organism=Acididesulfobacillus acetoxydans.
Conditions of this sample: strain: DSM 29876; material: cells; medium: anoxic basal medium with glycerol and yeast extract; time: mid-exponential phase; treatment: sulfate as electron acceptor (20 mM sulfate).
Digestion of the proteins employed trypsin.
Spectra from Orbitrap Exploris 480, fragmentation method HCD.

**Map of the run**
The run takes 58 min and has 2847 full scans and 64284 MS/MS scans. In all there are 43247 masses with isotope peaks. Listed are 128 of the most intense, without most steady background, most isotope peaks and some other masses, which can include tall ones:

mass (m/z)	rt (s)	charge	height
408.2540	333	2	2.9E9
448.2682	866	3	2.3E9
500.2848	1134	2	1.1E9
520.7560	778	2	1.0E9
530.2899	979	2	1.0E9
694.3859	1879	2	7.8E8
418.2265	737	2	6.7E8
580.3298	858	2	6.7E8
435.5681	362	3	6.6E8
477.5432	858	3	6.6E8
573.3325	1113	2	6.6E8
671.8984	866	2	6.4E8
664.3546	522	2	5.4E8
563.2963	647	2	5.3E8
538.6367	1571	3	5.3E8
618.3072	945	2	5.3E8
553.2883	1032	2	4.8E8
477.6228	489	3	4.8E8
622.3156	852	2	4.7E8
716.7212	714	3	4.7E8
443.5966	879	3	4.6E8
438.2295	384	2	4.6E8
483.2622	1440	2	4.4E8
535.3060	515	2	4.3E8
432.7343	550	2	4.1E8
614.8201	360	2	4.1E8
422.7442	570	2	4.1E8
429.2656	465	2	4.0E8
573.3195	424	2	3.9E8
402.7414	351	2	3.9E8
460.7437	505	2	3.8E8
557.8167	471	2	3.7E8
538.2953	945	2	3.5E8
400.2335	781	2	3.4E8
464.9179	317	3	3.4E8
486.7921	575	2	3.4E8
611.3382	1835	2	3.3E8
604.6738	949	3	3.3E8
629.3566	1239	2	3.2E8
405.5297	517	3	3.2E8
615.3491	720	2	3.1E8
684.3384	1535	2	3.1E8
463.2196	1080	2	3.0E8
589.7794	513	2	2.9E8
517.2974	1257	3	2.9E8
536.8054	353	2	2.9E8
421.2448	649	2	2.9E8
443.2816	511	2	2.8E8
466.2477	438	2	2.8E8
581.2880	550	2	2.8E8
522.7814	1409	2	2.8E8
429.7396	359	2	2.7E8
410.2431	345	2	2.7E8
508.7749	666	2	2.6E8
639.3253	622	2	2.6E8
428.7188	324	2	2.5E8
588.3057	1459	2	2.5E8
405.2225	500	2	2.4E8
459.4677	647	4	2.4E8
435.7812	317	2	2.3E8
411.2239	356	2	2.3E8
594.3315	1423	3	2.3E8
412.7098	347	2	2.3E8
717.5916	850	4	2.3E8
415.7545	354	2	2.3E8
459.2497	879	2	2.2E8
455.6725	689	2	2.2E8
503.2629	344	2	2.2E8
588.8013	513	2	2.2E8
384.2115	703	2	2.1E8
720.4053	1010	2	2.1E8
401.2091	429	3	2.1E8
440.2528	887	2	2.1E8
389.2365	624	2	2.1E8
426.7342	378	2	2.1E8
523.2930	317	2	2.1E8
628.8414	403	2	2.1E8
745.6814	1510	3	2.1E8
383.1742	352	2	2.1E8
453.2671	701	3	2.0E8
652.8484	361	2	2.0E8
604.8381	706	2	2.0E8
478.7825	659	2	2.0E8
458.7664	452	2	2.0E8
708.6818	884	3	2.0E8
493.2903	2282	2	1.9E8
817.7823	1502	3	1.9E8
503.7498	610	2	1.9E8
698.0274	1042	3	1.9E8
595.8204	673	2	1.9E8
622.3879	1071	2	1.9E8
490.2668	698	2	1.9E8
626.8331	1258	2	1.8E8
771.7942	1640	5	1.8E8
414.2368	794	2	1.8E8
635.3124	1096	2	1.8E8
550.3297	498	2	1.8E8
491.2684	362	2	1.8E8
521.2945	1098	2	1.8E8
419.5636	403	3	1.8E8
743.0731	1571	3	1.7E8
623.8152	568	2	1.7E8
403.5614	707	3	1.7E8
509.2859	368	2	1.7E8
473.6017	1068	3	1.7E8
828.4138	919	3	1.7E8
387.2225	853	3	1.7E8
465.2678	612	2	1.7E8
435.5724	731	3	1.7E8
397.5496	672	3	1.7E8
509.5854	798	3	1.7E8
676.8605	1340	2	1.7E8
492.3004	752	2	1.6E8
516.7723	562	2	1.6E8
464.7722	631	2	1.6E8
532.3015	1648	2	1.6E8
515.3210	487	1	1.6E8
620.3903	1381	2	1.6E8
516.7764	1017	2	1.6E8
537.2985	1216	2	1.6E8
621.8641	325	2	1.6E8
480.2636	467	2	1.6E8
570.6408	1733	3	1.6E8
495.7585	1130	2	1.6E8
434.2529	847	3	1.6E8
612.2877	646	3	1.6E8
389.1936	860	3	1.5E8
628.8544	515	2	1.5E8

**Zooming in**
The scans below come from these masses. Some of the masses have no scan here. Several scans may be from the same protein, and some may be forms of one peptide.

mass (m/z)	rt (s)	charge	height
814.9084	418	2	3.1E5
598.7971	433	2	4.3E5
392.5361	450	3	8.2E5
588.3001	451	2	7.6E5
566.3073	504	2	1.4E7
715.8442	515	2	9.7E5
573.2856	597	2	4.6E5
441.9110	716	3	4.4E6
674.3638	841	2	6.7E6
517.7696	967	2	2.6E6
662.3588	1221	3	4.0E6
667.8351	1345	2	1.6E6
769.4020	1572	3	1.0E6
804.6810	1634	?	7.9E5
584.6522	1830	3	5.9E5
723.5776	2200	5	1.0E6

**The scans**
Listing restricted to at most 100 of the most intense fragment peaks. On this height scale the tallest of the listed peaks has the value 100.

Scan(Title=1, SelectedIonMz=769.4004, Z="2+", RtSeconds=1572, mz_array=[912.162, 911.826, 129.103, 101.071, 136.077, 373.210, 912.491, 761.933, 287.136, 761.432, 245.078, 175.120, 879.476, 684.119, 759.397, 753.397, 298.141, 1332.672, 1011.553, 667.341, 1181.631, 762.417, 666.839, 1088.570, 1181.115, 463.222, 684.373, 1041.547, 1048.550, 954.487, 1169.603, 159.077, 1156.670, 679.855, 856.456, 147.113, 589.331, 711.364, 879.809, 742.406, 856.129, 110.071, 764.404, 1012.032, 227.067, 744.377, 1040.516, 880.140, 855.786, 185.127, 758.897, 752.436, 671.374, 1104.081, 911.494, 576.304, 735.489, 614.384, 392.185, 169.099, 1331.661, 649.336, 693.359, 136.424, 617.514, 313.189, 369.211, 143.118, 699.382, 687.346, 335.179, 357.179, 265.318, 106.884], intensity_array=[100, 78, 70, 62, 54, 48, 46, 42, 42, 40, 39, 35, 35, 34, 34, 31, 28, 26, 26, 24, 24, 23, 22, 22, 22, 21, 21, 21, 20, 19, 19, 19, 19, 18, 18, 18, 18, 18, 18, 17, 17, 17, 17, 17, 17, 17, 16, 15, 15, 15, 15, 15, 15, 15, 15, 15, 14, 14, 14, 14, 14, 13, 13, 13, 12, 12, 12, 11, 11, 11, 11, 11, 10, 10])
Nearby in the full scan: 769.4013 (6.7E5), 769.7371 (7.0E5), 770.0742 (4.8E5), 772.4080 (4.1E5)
Identified fragments: none
Candidate: unassigned

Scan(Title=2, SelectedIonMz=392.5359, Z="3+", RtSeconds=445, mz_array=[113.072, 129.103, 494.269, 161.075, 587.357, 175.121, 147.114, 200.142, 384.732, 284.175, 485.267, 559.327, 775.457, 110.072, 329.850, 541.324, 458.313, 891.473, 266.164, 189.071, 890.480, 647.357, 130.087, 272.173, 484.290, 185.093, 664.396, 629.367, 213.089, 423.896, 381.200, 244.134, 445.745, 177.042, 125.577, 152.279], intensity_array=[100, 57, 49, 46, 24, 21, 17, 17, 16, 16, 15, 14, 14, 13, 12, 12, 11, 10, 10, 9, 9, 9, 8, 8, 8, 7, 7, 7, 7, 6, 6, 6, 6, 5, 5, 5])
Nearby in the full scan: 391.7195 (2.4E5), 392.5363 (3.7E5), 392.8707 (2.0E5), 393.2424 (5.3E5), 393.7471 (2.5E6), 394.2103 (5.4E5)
Identified fragments:
129.103 y1-H2O
494.269 y8++
161.075 a2
147.114 y1
284.175 y2
485.267 y8-H2O++
775.457 y6
110.072 imm(H)
329.850 y8+++
266.164 y2-H2O
189.071 b2
890.480 y7
647.357 y5
130.087 y1-NH3
484.290 y4
445.745 y7++
Candidate: GMPDKYTVHK
Assignment confidence: secure

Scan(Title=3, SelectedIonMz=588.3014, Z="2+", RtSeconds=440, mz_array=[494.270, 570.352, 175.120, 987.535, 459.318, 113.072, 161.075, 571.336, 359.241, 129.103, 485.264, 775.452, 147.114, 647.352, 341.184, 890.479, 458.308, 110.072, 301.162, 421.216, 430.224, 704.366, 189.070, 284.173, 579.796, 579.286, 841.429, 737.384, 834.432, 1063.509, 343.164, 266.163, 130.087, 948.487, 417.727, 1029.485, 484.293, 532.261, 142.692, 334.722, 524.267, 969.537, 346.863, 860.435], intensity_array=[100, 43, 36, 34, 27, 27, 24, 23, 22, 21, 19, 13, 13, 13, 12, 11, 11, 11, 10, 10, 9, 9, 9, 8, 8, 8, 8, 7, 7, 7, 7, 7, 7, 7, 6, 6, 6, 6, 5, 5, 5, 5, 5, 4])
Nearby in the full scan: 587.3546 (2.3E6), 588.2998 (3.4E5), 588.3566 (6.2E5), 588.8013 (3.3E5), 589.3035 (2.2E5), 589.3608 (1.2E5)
Same neutral mass as scan 2, in a different charge state and at about the same time. The peaks in common include that scan's b2, y1, y2, y4, y5, y6, y7 and y8++.
Identified fragments:
494.270 y8++
987.535 y8
161.075 a2
129.103 y1-H2O
485.264 y8-H2O++
775.452 y6
147.114 y1
647.352 y5
341.184 int. PDK
890.479 y7
110.072 imm(H)
704.366 int. PDKYTV
189.070 b2
284.173 y2
266.163 y2-H2O
130.087 y1-NH3
1029.485 b9
484.293 y4
Candidate: GMPDKYTVHK
Assignment confidence: secure

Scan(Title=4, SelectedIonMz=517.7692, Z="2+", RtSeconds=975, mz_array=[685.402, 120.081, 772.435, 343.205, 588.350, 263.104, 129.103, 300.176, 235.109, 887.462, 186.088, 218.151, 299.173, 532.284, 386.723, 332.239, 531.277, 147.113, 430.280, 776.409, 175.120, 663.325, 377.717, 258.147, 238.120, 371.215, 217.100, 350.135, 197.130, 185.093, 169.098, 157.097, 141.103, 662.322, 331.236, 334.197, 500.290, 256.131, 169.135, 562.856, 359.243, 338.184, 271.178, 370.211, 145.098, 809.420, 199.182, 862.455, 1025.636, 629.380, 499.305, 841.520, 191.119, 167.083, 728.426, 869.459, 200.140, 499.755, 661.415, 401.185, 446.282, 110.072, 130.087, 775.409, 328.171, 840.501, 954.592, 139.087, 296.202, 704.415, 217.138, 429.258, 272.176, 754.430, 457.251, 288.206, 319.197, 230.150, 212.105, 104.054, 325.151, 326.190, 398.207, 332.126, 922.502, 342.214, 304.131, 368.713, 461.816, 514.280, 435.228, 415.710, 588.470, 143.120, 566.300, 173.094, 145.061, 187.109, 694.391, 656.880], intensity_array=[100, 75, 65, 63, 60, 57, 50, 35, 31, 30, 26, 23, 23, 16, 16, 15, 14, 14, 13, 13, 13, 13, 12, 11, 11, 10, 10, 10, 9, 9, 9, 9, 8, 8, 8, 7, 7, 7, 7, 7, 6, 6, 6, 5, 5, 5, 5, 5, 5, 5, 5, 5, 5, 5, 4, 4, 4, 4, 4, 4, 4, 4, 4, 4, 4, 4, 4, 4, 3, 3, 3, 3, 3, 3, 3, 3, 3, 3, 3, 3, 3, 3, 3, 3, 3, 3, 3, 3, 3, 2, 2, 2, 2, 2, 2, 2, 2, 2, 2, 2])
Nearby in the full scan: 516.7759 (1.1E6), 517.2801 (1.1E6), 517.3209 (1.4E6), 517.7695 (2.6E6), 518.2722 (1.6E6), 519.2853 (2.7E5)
Identified fragments:
685.402 y7
120.081 imm(F)
772.435 y8
343.205 y7++
588.350 y6
263.104 b2
235.109 a2
887.462 y9
386.723 y8++
430.280 y4
175.120 y1
377.717 y8-H2O++
238.120 int. SPA-H2O
350.135 b3
185.093 int. SP
169.098 int. PA
157.097 int. SP-CO
141.103 int. PA-CO
334.197 y7-H2O++
500.290 y5-NH3
256.131 int. SPA
359.243 y3
271.178 y2-NH3
499.305 y5-H2O
167.083 int. SP-H2O
869.459 y9-H2O
754.430 y8-H2O
288.206 y2
398.207 int. PASAA
332.126 b3-H2O
342.214 y3-NH3
435.228 y9-H2O++
Candidate: FDSPASAAIR
Assignment confidence: secure
Likely also present: SGIIMPDTAK, 2+, precursor 516.78. Ions: b2 145.061, y1 147.113, y2 218.151, b3 258.147, y3 319.197, y5 531.277, y6 662.322, y7 775.409

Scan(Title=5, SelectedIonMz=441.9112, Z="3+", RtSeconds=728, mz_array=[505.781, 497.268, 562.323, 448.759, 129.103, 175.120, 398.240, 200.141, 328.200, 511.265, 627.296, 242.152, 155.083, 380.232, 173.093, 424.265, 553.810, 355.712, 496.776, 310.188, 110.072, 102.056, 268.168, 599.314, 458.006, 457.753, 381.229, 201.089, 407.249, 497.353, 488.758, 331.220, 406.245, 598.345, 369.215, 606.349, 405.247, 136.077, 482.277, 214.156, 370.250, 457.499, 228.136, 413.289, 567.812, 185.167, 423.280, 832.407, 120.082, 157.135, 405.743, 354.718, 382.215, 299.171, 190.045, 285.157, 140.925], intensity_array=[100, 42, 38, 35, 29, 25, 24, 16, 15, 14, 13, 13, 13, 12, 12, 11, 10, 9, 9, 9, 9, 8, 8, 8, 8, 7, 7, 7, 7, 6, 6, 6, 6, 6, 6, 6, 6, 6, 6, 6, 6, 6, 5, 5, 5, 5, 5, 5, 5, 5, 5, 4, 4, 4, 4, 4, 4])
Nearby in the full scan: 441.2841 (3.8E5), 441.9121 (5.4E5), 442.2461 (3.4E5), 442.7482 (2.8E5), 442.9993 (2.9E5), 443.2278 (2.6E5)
Identified fragments:
505.781 y8++
497.268 y8-NH3++
562.323 y9++
448.759 y7++
175.120 y1
200.141 int. IN-CO
173.093 a2
553.810 y9-NH3++
355.712 y5++
496.776 y8-H2O++
110.072 imm(H)
102.056 a1
201.089 b2
331.220 y2
405.247 y6++
228.136 int. IN
299.171 y4++
Candidate: EAINSVLHERR
Assignment confidence: secure

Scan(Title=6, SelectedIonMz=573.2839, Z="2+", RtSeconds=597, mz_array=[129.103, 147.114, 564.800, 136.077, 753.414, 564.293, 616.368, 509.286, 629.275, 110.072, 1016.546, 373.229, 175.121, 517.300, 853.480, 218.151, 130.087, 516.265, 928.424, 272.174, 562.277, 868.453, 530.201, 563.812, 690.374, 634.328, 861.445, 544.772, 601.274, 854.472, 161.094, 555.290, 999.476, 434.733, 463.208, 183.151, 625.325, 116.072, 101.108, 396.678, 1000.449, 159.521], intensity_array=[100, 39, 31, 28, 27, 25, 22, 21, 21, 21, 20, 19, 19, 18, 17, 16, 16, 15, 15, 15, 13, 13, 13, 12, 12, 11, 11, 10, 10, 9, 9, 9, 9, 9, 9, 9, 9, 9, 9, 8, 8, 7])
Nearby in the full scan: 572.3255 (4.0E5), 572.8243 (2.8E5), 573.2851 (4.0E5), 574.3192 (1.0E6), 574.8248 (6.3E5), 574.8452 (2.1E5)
Identified fragments:
129.103 y1-H2O
147.114 y1
136.077 imm(Y)
753.414 y7
616.368 y6
629.275 b6
110.072 imm(H)
517.300 y5
218.151 y2
130.087 y1-NH3
516.265 y9++
928.424 b9
868.453 y8
530.201 b5
544.772 y10++
601.274 a6
434.733 y8++
101.108 imm(K)
Candidate: GGYDHVVEAAK
Assignment confidence: secure

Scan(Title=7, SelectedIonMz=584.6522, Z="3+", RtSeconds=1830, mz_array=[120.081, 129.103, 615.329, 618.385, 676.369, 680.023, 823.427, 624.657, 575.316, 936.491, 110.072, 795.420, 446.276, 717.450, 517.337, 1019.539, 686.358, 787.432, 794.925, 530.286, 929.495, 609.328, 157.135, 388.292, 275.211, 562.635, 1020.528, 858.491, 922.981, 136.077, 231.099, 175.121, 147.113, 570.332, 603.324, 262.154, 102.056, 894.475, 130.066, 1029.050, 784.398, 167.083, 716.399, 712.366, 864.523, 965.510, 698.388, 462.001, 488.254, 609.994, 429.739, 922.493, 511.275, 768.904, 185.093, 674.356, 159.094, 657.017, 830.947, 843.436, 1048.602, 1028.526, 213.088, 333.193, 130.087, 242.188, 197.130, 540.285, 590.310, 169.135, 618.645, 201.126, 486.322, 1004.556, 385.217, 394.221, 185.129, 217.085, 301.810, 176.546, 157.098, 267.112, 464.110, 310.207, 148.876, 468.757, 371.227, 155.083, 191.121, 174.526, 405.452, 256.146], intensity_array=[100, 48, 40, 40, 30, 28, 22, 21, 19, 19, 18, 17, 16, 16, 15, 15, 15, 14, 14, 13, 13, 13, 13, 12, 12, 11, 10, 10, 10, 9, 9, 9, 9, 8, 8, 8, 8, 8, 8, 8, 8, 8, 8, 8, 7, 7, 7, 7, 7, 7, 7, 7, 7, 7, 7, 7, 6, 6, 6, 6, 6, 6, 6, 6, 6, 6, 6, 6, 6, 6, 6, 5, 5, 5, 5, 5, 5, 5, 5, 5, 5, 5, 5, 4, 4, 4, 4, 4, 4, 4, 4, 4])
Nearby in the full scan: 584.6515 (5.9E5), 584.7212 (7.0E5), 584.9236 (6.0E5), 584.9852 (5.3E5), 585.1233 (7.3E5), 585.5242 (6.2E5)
Identified fragments:
120.081 imm(F)
676.369 y6
823.427 y7
575.316 y5
446.276 y4
1019.539 y10-NH3
787.432 b9
530.286 b12-NH3++
929.495 b11
175.121 y1
603.324 b7
262.154 y2
102.056 imm(E)
894.475 y8
716.399 b8
965.510 y9
698.388 b8-H2O
429.739 b10++
333.193 y3
385.217 b9-H2O++
394.221 b9++
Candidate: GGTGKTTIAAAFTELASR
Assignment confidence: secure

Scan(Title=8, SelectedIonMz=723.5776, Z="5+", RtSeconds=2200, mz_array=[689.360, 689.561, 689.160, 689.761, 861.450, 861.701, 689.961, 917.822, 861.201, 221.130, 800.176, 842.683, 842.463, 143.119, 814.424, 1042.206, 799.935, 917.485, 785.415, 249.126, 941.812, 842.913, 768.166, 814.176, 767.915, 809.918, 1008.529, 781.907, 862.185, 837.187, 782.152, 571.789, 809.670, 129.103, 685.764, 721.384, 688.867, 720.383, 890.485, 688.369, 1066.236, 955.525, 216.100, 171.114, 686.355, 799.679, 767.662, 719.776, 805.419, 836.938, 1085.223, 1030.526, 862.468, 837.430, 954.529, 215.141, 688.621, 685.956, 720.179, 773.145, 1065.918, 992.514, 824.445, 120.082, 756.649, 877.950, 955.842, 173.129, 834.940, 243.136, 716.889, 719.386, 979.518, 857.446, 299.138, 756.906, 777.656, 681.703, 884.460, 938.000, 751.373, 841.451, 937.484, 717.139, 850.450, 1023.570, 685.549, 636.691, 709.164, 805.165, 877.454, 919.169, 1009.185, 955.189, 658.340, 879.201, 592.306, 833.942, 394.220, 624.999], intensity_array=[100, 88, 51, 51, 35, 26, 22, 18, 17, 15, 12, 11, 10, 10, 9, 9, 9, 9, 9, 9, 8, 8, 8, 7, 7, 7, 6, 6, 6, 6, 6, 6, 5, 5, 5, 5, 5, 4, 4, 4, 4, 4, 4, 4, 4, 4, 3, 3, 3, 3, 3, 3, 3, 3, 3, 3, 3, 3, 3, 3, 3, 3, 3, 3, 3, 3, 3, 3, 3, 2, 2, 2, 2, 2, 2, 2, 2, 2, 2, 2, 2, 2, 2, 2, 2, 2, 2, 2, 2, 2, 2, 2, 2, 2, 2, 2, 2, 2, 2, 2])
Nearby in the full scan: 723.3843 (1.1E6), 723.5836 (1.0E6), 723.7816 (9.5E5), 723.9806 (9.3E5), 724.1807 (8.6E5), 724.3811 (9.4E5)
Identified fragments: none
Candidate: not identified

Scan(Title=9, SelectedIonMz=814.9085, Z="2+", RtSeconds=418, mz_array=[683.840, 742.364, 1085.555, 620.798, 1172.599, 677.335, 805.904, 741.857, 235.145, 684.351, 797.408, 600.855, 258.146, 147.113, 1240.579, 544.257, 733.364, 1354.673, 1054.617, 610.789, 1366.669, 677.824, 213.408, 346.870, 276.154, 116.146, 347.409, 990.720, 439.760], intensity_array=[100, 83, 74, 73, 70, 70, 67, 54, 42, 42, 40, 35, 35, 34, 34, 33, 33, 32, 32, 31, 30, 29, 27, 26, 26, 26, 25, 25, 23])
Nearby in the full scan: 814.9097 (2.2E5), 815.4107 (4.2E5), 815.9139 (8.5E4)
Identified fragments:
683.840 y12++
742.364 b13++ isotope
1085.555 y9
620.798 b11++
1172.599 y10
677.335 b12++
805.904 prec-H2O++
741.857 b13++
235.145 a2
258.146 y2-H2O
147.113 y1
1240.579 b11
544.257 b5
733.364 y13++
1366.669 y12
276.154 y2
Candidate: YVGHSPDRQEALEK
Assignment confidence: secure

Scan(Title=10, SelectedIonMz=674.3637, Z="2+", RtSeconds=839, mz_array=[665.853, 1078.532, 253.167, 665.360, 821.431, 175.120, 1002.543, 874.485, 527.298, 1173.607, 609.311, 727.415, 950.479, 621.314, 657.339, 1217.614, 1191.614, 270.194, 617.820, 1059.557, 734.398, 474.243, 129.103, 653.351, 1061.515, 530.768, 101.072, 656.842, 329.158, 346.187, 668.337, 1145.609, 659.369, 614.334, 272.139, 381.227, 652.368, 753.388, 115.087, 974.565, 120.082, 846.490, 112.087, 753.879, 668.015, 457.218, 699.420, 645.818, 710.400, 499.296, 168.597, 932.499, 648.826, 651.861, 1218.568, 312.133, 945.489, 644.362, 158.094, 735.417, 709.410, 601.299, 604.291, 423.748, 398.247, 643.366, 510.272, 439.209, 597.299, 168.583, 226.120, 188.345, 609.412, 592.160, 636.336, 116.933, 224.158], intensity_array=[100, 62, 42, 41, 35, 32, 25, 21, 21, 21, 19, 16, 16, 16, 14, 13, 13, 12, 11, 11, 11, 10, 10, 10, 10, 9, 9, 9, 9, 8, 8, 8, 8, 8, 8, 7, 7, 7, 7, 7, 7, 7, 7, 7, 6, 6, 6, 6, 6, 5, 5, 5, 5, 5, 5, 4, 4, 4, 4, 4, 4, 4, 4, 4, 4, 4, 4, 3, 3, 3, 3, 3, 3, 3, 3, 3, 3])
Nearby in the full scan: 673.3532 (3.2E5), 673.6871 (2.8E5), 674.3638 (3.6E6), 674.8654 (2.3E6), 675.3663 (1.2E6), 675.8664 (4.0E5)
Identified fragments:
665.853 prec-NH3++
1078.532 y9
253.167 b2-NH3
665.360 prec-H2O++
821.431 y7
175.120 y1
1002.543 b8
874.485 b7
527.298 b4
1173.607 b10
609.311 y10-NH3++
727.415 b6
950.479 y8
621.314 y5
1217.614 y10-NH3
270.194 b2
617.820 y10++
1059.557 b9
734.398 y6
474.243 y4
1061.515 y9-NH3
530.768 y9-H2O++
101.072 imm(Q)
329.158 y3-NH3
346.187 y3
1145.609 a10
614.334 b5
272.139 y2-NH3
381.227 b3-NH3
120.082 imm(F)
846.490 a7
112.087 imm(R-NH3)
457.218 y4-NH3
699.420 a6
158.094 y1-NH3
709.410 b6-H2O
604.291 y5-NH3
398.247 b3
510.272 b4-NH3
597.299 b5-NH3
Candidate: IRQESLFQGNR
Assignment confidence: secure

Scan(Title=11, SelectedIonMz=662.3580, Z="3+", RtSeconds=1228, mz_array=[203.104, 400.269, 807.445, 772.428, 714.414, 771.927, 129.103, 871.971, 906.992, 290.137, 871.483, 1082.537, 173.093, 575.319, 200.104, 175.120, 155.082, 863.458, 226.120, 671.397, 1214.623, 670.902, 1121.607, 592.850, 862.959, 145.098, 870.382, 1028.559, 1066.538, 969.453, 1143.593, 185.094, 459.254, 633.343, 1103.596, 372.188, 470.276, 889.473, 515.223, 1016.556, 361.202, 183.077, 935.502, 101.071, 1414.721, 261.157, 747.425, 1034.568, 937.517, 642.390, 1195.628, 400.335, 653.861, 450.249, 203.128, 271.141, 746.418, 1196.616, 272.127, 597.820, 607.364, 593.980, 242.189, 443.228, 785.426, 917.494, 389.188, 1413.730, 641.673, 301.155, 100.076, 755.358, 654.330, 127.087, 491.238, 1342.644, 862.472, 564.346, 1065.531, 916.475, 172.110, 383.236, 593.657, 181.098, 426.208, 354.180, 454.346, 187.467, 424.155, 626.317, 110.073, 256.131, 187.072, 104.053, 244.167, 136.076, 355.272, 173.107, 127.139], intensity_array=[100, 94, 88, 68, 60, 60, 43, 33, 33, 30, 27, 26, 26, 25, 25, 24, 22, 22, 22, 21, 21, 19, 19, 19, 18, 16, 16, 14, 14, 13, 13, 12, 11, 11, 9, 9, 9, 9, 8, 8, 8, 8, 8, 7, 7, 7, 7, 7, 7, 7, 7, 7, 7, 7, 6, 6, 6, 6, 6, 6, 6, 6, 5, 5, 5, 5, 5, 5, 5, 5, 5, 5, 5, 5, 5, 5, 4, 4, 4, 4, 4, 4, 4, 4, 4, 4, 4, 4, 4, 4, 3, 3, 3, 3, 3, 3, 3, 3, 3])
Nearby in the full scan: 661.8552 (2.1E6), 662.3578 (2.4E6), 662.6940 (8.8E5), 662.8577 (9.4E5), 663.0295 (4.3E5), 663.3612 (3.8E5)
Identified fragments:
400.269 y3
807.445 y15++
772.428 y14++ isotope
714.414 y13++
771.927 y14++
906.992 y17++
871.483 y16++
173.093 b2
175.120 y1
155.082 b2-H2O
863.458 y16-NH3++ isotope
226.120 b3-H2O
670.902 y12++
592.850 y10++
862.959 y16-NH3++
145.098 a2
372.188 b4
101.071 imm(Q)
642.390 y11++
271.141 int. AQA
443.228 b5
862.472 y16-H2O++
564.346 y9++
383.236 y3-NH3
354.180 b4-H2O
Candidate: ATAQADSGVGPLFRVDPKR
Assignment confidence: secure

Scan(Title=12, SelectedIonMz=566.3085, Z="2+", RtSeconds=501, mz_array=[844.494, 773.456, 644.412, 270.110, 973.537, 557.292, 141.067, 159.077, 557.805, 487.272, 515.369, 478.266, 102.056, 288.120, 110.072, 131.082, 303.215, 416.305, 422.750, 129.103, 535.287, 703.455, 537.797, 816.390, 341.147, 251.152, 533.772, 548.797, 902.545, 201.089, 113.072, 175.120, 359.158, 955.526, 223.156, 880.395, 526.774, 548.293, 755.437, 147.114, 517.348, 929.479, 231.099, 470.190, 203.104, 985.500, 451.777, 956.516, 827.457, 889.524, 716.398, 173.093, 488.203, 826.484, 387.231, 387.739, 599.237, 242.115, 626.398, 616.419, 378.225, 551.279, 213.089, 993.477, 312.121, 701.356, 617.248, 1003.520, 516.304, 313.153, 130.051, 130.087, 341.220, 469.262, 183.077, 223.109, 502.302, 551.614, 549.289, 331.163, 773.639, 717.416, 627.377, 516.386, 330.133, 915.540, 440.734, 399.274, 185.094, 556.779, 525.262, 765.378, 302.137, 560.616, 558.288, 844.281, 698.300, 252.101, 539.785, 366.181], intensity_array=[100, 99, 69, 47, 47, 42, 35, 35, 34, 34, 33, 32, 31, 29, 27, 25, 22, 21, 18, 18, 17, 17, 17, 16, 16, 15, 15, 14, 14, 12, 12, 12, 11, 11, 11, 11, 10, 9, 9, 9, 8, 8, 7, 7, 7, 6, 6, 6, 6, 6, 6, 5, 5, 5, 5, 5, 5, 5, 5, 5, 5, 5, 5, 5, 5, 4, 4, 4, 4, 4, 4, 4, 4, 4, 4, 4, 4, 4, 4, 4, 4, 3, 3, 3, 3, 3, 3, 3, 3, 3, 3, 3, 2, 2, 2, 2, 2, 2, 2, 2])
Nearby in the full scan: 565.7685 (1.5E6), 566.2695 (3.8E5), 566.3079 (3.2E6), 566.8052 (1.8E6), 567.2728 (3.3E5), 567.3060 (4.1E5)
Identified fragments:
844.494 y7
773.456 y6
644.412 y5
270.110 b3-H2O
973.537 y8
141.067 b2-H2O
159.077 b2
487.272 y8++
515.369 y4
478.266 y8-H2O++
102.056 imm(E)
288.120 b3
131.082 a2
303.215 y2
416.305 y3
422.750 y7++
129.103 y1-H2O
537.797 y9++
341.147 b4-H2O
201.089 int. EA
359.158 b4
955.526 y8-H2O
147.114 y1
470.190 b5-H2O
985.500 b9
956.516 y8-NH3
173.093 int. EA-CO
488.203 b5
826.484 y7-H2O
387.231 y6++
599.237 b6-H2O
626.398 y5-H2O
378.225 y6-H2O++
312.121 int. EAE-H2O
617.248 b6
130.087 y1-NH3
183.077 int. EA-H2O
331.163 a4
330.133 int. EAE
399.274 y3-NH3
302.137 int. TEA
698.300 b7-H2O
Candidate: GTEAEEVIRK
Assignment confidence: secure
Likely also present: ETGAASVTLKR, 2+, precursor 566.82. Ions: y1 175.120, b2 231.099, y4 517.348, y5 616.419, y6 703.455, y9 902.545

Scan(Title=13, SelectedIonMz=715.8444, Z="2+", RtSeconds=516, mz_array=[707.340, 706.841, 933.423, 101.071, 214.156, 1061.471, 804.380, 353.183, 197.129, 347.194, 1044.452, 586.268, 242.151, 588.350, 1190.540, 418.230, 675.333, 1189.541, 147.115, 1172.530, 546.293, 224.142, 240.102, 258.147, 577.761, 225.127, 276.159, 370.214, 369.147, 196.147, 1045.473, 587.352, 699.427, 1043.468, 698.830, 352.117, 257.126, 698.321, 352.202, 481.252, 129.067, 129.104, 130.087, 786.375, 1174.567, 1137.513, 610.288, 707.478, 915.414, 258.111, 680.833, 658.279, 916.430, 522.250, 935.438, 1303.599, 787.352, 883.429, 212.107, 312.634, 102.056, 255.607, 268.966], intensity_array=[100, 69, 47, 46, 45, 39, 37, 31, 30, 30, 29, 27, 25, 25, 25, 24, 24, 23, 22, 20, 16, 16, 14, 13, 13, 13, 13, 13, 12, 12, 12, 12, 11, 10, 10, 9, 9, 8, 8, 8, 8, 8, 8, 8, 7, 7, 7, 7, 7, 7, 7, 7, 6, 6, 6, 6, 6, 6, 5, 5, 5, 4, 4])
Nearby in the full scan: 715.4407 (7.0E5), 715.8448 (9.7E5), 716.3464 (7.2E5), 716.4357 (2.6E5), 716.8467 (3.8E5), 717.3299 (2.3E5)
Identified fragments:
707.340 prec-NH3++
706.841 prec-H2O++
933.423 y8
101.071 a1
214.156 a2
1061.471 y9
804.380 y7
353.183 b3-NH3
347.194 y3
1044.452 y9-NH3
586.268 y10-H2O++
242.151 b2
1190.540 y10 isotope
418.230 y4
675.333 y6
1189.541 y10
147.115 y1
1172.530 y10-NH3
546.293 y5
224.142 b2-H2O
240.102 int. QE-H2O
258.147 y2-H2O
225.127 b2-NH3
276.159 y2
370.214 b3
1043.468 y9-H2O
257.126 int. QQ
352.202 b3-H2O
481.252 b4-NH3
129.104 y1-H2O
130.087 y1-NH3
786.375 y7-H2O
1137.513 b10-H2O
610.288 b5-NH3
915.414 y8-H2O
258.111 int. QE
787.352 y7-NH3
102.056 imm(E)
Candidate: QLQQEEEQAAEK
Assignment confidence: secure

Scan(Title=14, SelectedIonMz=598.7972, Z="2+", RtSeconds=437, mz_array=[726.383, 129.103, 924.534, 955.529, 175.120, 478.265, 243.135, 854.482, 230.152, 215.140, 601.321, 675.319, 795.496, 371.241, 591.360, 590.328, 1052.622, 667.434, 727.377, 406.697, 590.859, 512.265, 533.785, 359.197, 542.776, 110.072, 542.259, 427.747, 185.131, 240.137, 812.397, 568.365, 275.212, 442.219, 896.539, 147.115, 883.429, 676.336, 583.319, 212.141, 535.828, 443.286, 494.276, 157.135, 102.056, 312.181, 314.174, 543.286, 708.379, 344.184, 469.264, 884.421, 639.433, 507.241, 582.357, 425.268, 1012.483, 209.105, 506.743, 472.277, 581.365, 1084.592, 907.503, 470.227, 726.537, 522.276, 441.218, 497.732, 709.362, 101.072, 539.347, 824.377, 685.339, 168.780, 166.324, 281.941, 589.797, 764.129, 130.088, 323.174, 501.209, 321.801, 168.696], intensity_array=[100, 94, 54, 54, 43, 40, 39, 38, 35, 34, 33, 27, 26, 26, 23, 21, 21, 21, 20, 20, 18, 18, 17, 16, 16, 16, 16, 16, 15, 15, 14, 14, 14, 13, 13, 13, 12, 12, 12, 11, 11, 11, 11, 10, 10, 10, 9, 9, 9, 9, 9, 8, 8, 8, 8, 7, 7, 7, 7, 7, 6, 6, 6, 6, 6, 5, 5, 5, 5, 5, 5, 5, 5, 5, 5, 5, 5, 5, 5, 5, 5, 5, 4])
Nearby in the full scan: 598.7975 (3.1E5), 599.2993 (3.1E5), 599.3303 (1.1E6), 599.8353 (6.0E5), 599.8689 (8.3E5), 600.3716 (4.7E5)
Identified fragments: none
Candidate: unidentified
A peptide near this m/z would explain some peaks: LETKEPEPVR, 2+, precursor 599.33. Ions: y1 175.120, b2 243.135, b3 344.184, y3 371.241, b4 472.277, b5 601.321, y6 726.383

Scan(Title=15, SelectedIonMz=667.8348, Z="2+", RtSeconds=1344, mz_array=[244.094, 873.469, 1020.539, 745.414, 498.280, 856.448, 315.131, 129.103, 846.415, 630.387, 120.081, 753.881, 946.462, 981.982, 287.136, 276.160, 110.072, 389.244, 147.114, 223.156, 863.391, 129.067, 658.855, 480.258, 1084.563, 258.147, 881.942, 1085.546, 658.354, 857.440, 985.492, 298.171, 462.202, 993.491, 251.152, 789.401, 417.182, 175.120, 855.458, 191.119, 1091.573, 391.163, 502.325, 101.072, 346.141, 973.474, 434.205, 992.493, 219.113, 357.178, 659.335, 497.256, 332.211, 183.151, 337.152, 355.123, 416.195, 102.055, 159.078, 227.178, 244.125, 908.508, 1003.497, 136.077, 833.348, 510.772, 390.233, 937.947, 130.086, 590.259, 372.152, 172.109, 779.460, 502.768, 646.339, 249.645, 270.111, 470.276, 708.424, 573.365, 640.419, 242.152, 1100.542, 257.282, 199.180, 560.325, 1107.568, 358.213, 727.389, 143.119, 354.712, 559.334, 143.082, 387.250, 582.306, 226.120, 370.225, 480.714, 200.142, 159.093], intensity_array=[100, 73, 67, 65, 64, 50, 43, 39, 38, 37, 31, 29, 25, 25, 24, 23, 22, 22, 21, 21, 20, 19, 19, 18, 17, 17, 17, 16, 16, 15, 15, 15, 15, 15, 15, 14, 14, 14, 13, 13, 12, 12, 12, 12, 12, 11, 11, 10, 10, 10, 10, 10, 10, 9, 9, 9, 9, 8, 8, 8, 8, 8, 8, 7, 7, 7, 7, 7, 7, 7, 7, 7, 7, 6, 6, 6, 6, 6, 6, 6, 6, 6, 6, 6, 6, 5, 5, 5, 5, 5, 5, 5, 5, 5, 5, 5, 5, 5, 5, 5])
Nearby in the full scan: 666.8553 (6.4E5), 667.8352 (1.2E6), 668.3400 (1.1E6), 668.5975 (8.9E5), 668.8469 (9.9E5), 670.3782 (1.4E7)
Identified fragments:
244.094 b3
873.469 y8
1020.539 y9
745.414 y7
856.448 y8-NH3
315.131 b4
129.103 y1-H2O
630.387 y6
120.081 imm(F)
287.136 a4
276.160 y2
389.244 y3
147.114 y1
129.067 b2
258.147 y2-H2O
462.202 b5
855.458 y8-H2O
191.119 int. AF-CO
1091.573 y10
391.163 int. FQD
502.325 y4
101.072 a2
434.205 a5
219.113 int. AF
357.178 int. DGAL
102.055 imm(E)
227.178 int. LI
833.348 b9
510.772 y9++
130.086 y1-NH3
590.259 b6
372.152 int. QDGA
573.365 y5
242.152 int. GAL
199.180 int. LI-CO
Candidate: AGDAFQDGALIEK
Assignment confidence: secure
Likely also present: RAAAQPLAEANAGSVFRNPPGDYAAR, 4+, precursor 668.35. Ions: y1 175.120, y4 480.258, b5 498.280, b7 708.424, b8 779.460, y8 846.415

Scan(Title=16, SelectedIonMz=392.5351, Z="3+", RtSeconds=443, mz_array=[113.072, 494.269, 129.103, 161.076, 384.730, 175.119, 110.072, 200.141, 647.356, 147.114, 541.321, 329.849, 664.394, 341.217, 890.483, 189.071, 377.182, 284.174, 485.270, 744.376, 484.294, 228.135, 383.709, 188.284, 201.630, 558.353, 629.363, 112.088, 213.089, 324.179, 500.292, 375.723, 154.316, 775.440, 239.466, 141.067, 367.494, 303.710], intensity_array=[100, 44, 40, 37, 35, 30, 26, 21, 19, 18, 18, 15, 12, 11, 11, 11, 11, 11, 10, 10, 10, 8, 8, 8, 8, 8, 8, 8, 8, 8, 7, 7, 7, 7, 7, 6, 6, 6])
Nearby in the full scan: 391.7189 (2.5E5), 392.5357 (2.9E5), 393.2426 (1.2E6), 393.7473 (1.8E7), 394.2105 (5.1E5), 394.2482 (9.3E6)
The same precursor as scan 2 and at about the same time. Recurring here: scan 2's y1, y2, y4, y5, y6, y7, y8++ and y8+++.
Identified fragments:
494.269 y8++
129.103 y1-H2O
161.076 a2
110.072 imm(H)
647.356 y5
147.114 y1
329.849 y8+++
890.483 y7
189.071 b2
284.174 y2
485.270 y8-H2O++
484.294 y4
324.179 y5++
775.440 y6
Candidate: GMPDKYTVHK
Assignment confidence: secure

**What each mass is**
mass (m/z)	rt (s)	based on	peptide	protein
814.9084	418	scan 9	YVGHSPDRQEALEK	4-hydroxybenzoyl-CoA reductase subunit alpha (A0A8S0WN18)
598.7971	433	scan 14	unknown	-
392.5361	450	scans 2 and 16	GMPDKYTVHK	PRD domain protein (A0A8S0VXS4)
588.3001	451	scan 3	GMPDKYTVHK	PRD domain protein (A0A8S0VXS4)
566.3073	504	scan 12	GTEAEEVIRK	gmk
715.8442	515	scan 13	QLQQEEEQAAEK	AMP-dependent synthetase/ligase (A0A8S0WP26)
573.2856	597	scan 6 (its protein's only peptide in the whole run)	GGYDHVVEAAK	araB (rests on one peptide)
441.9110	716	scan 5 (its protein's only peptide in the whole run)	EAINSVLHERR	Ribbon-helix-helix (A0A8S0Y2E1) (rests on one peptide)
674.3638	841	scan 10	IRQESLFQGNR	CobQ/CobB/MinD/ParA nucleotide binding domain protein (A0A8S0WM81)
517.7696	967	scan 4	FDSPASAAIR	CobQ/CobB/MinD/ParA nucleotide binding domain protein (A0A8S0WM81)
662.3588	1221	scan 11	ATAQADSGVGPLFRVDPKR	CobQ/CobB/MinD/ParA nucleotide binding domain protein (A0A8S0WM81)
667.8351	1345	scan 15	AGDAFQDGALIEK	PRD domain protein (A0A8S0VXS4)
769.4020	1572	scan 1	unknown	-
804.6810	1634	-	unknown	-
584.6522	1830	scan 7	GGTGKTTIAAAFTELASR	CobQ/CobB/MinD/ParA nucleotide binding domain protein (A0A8S0WM81)
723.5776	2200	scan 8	unknown	-

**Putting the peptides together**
- Scans 2, 3, 15 and 16: 2 peptides of PRD domain protein (DEACI_2005, A0A8S0VXS4). These scans cover residues 2-11 and 40-52 of its 285 residues.
- Scans 4, 7, 10 and 11: 4 peptides of CobQ/CobB/MinD/ParA nucleotide binding domain protein (DEACI_1027, A0A8S0WM81). These scans cover residues 11-28, 49-59, 114-132 and 303-312 of its 324 residues.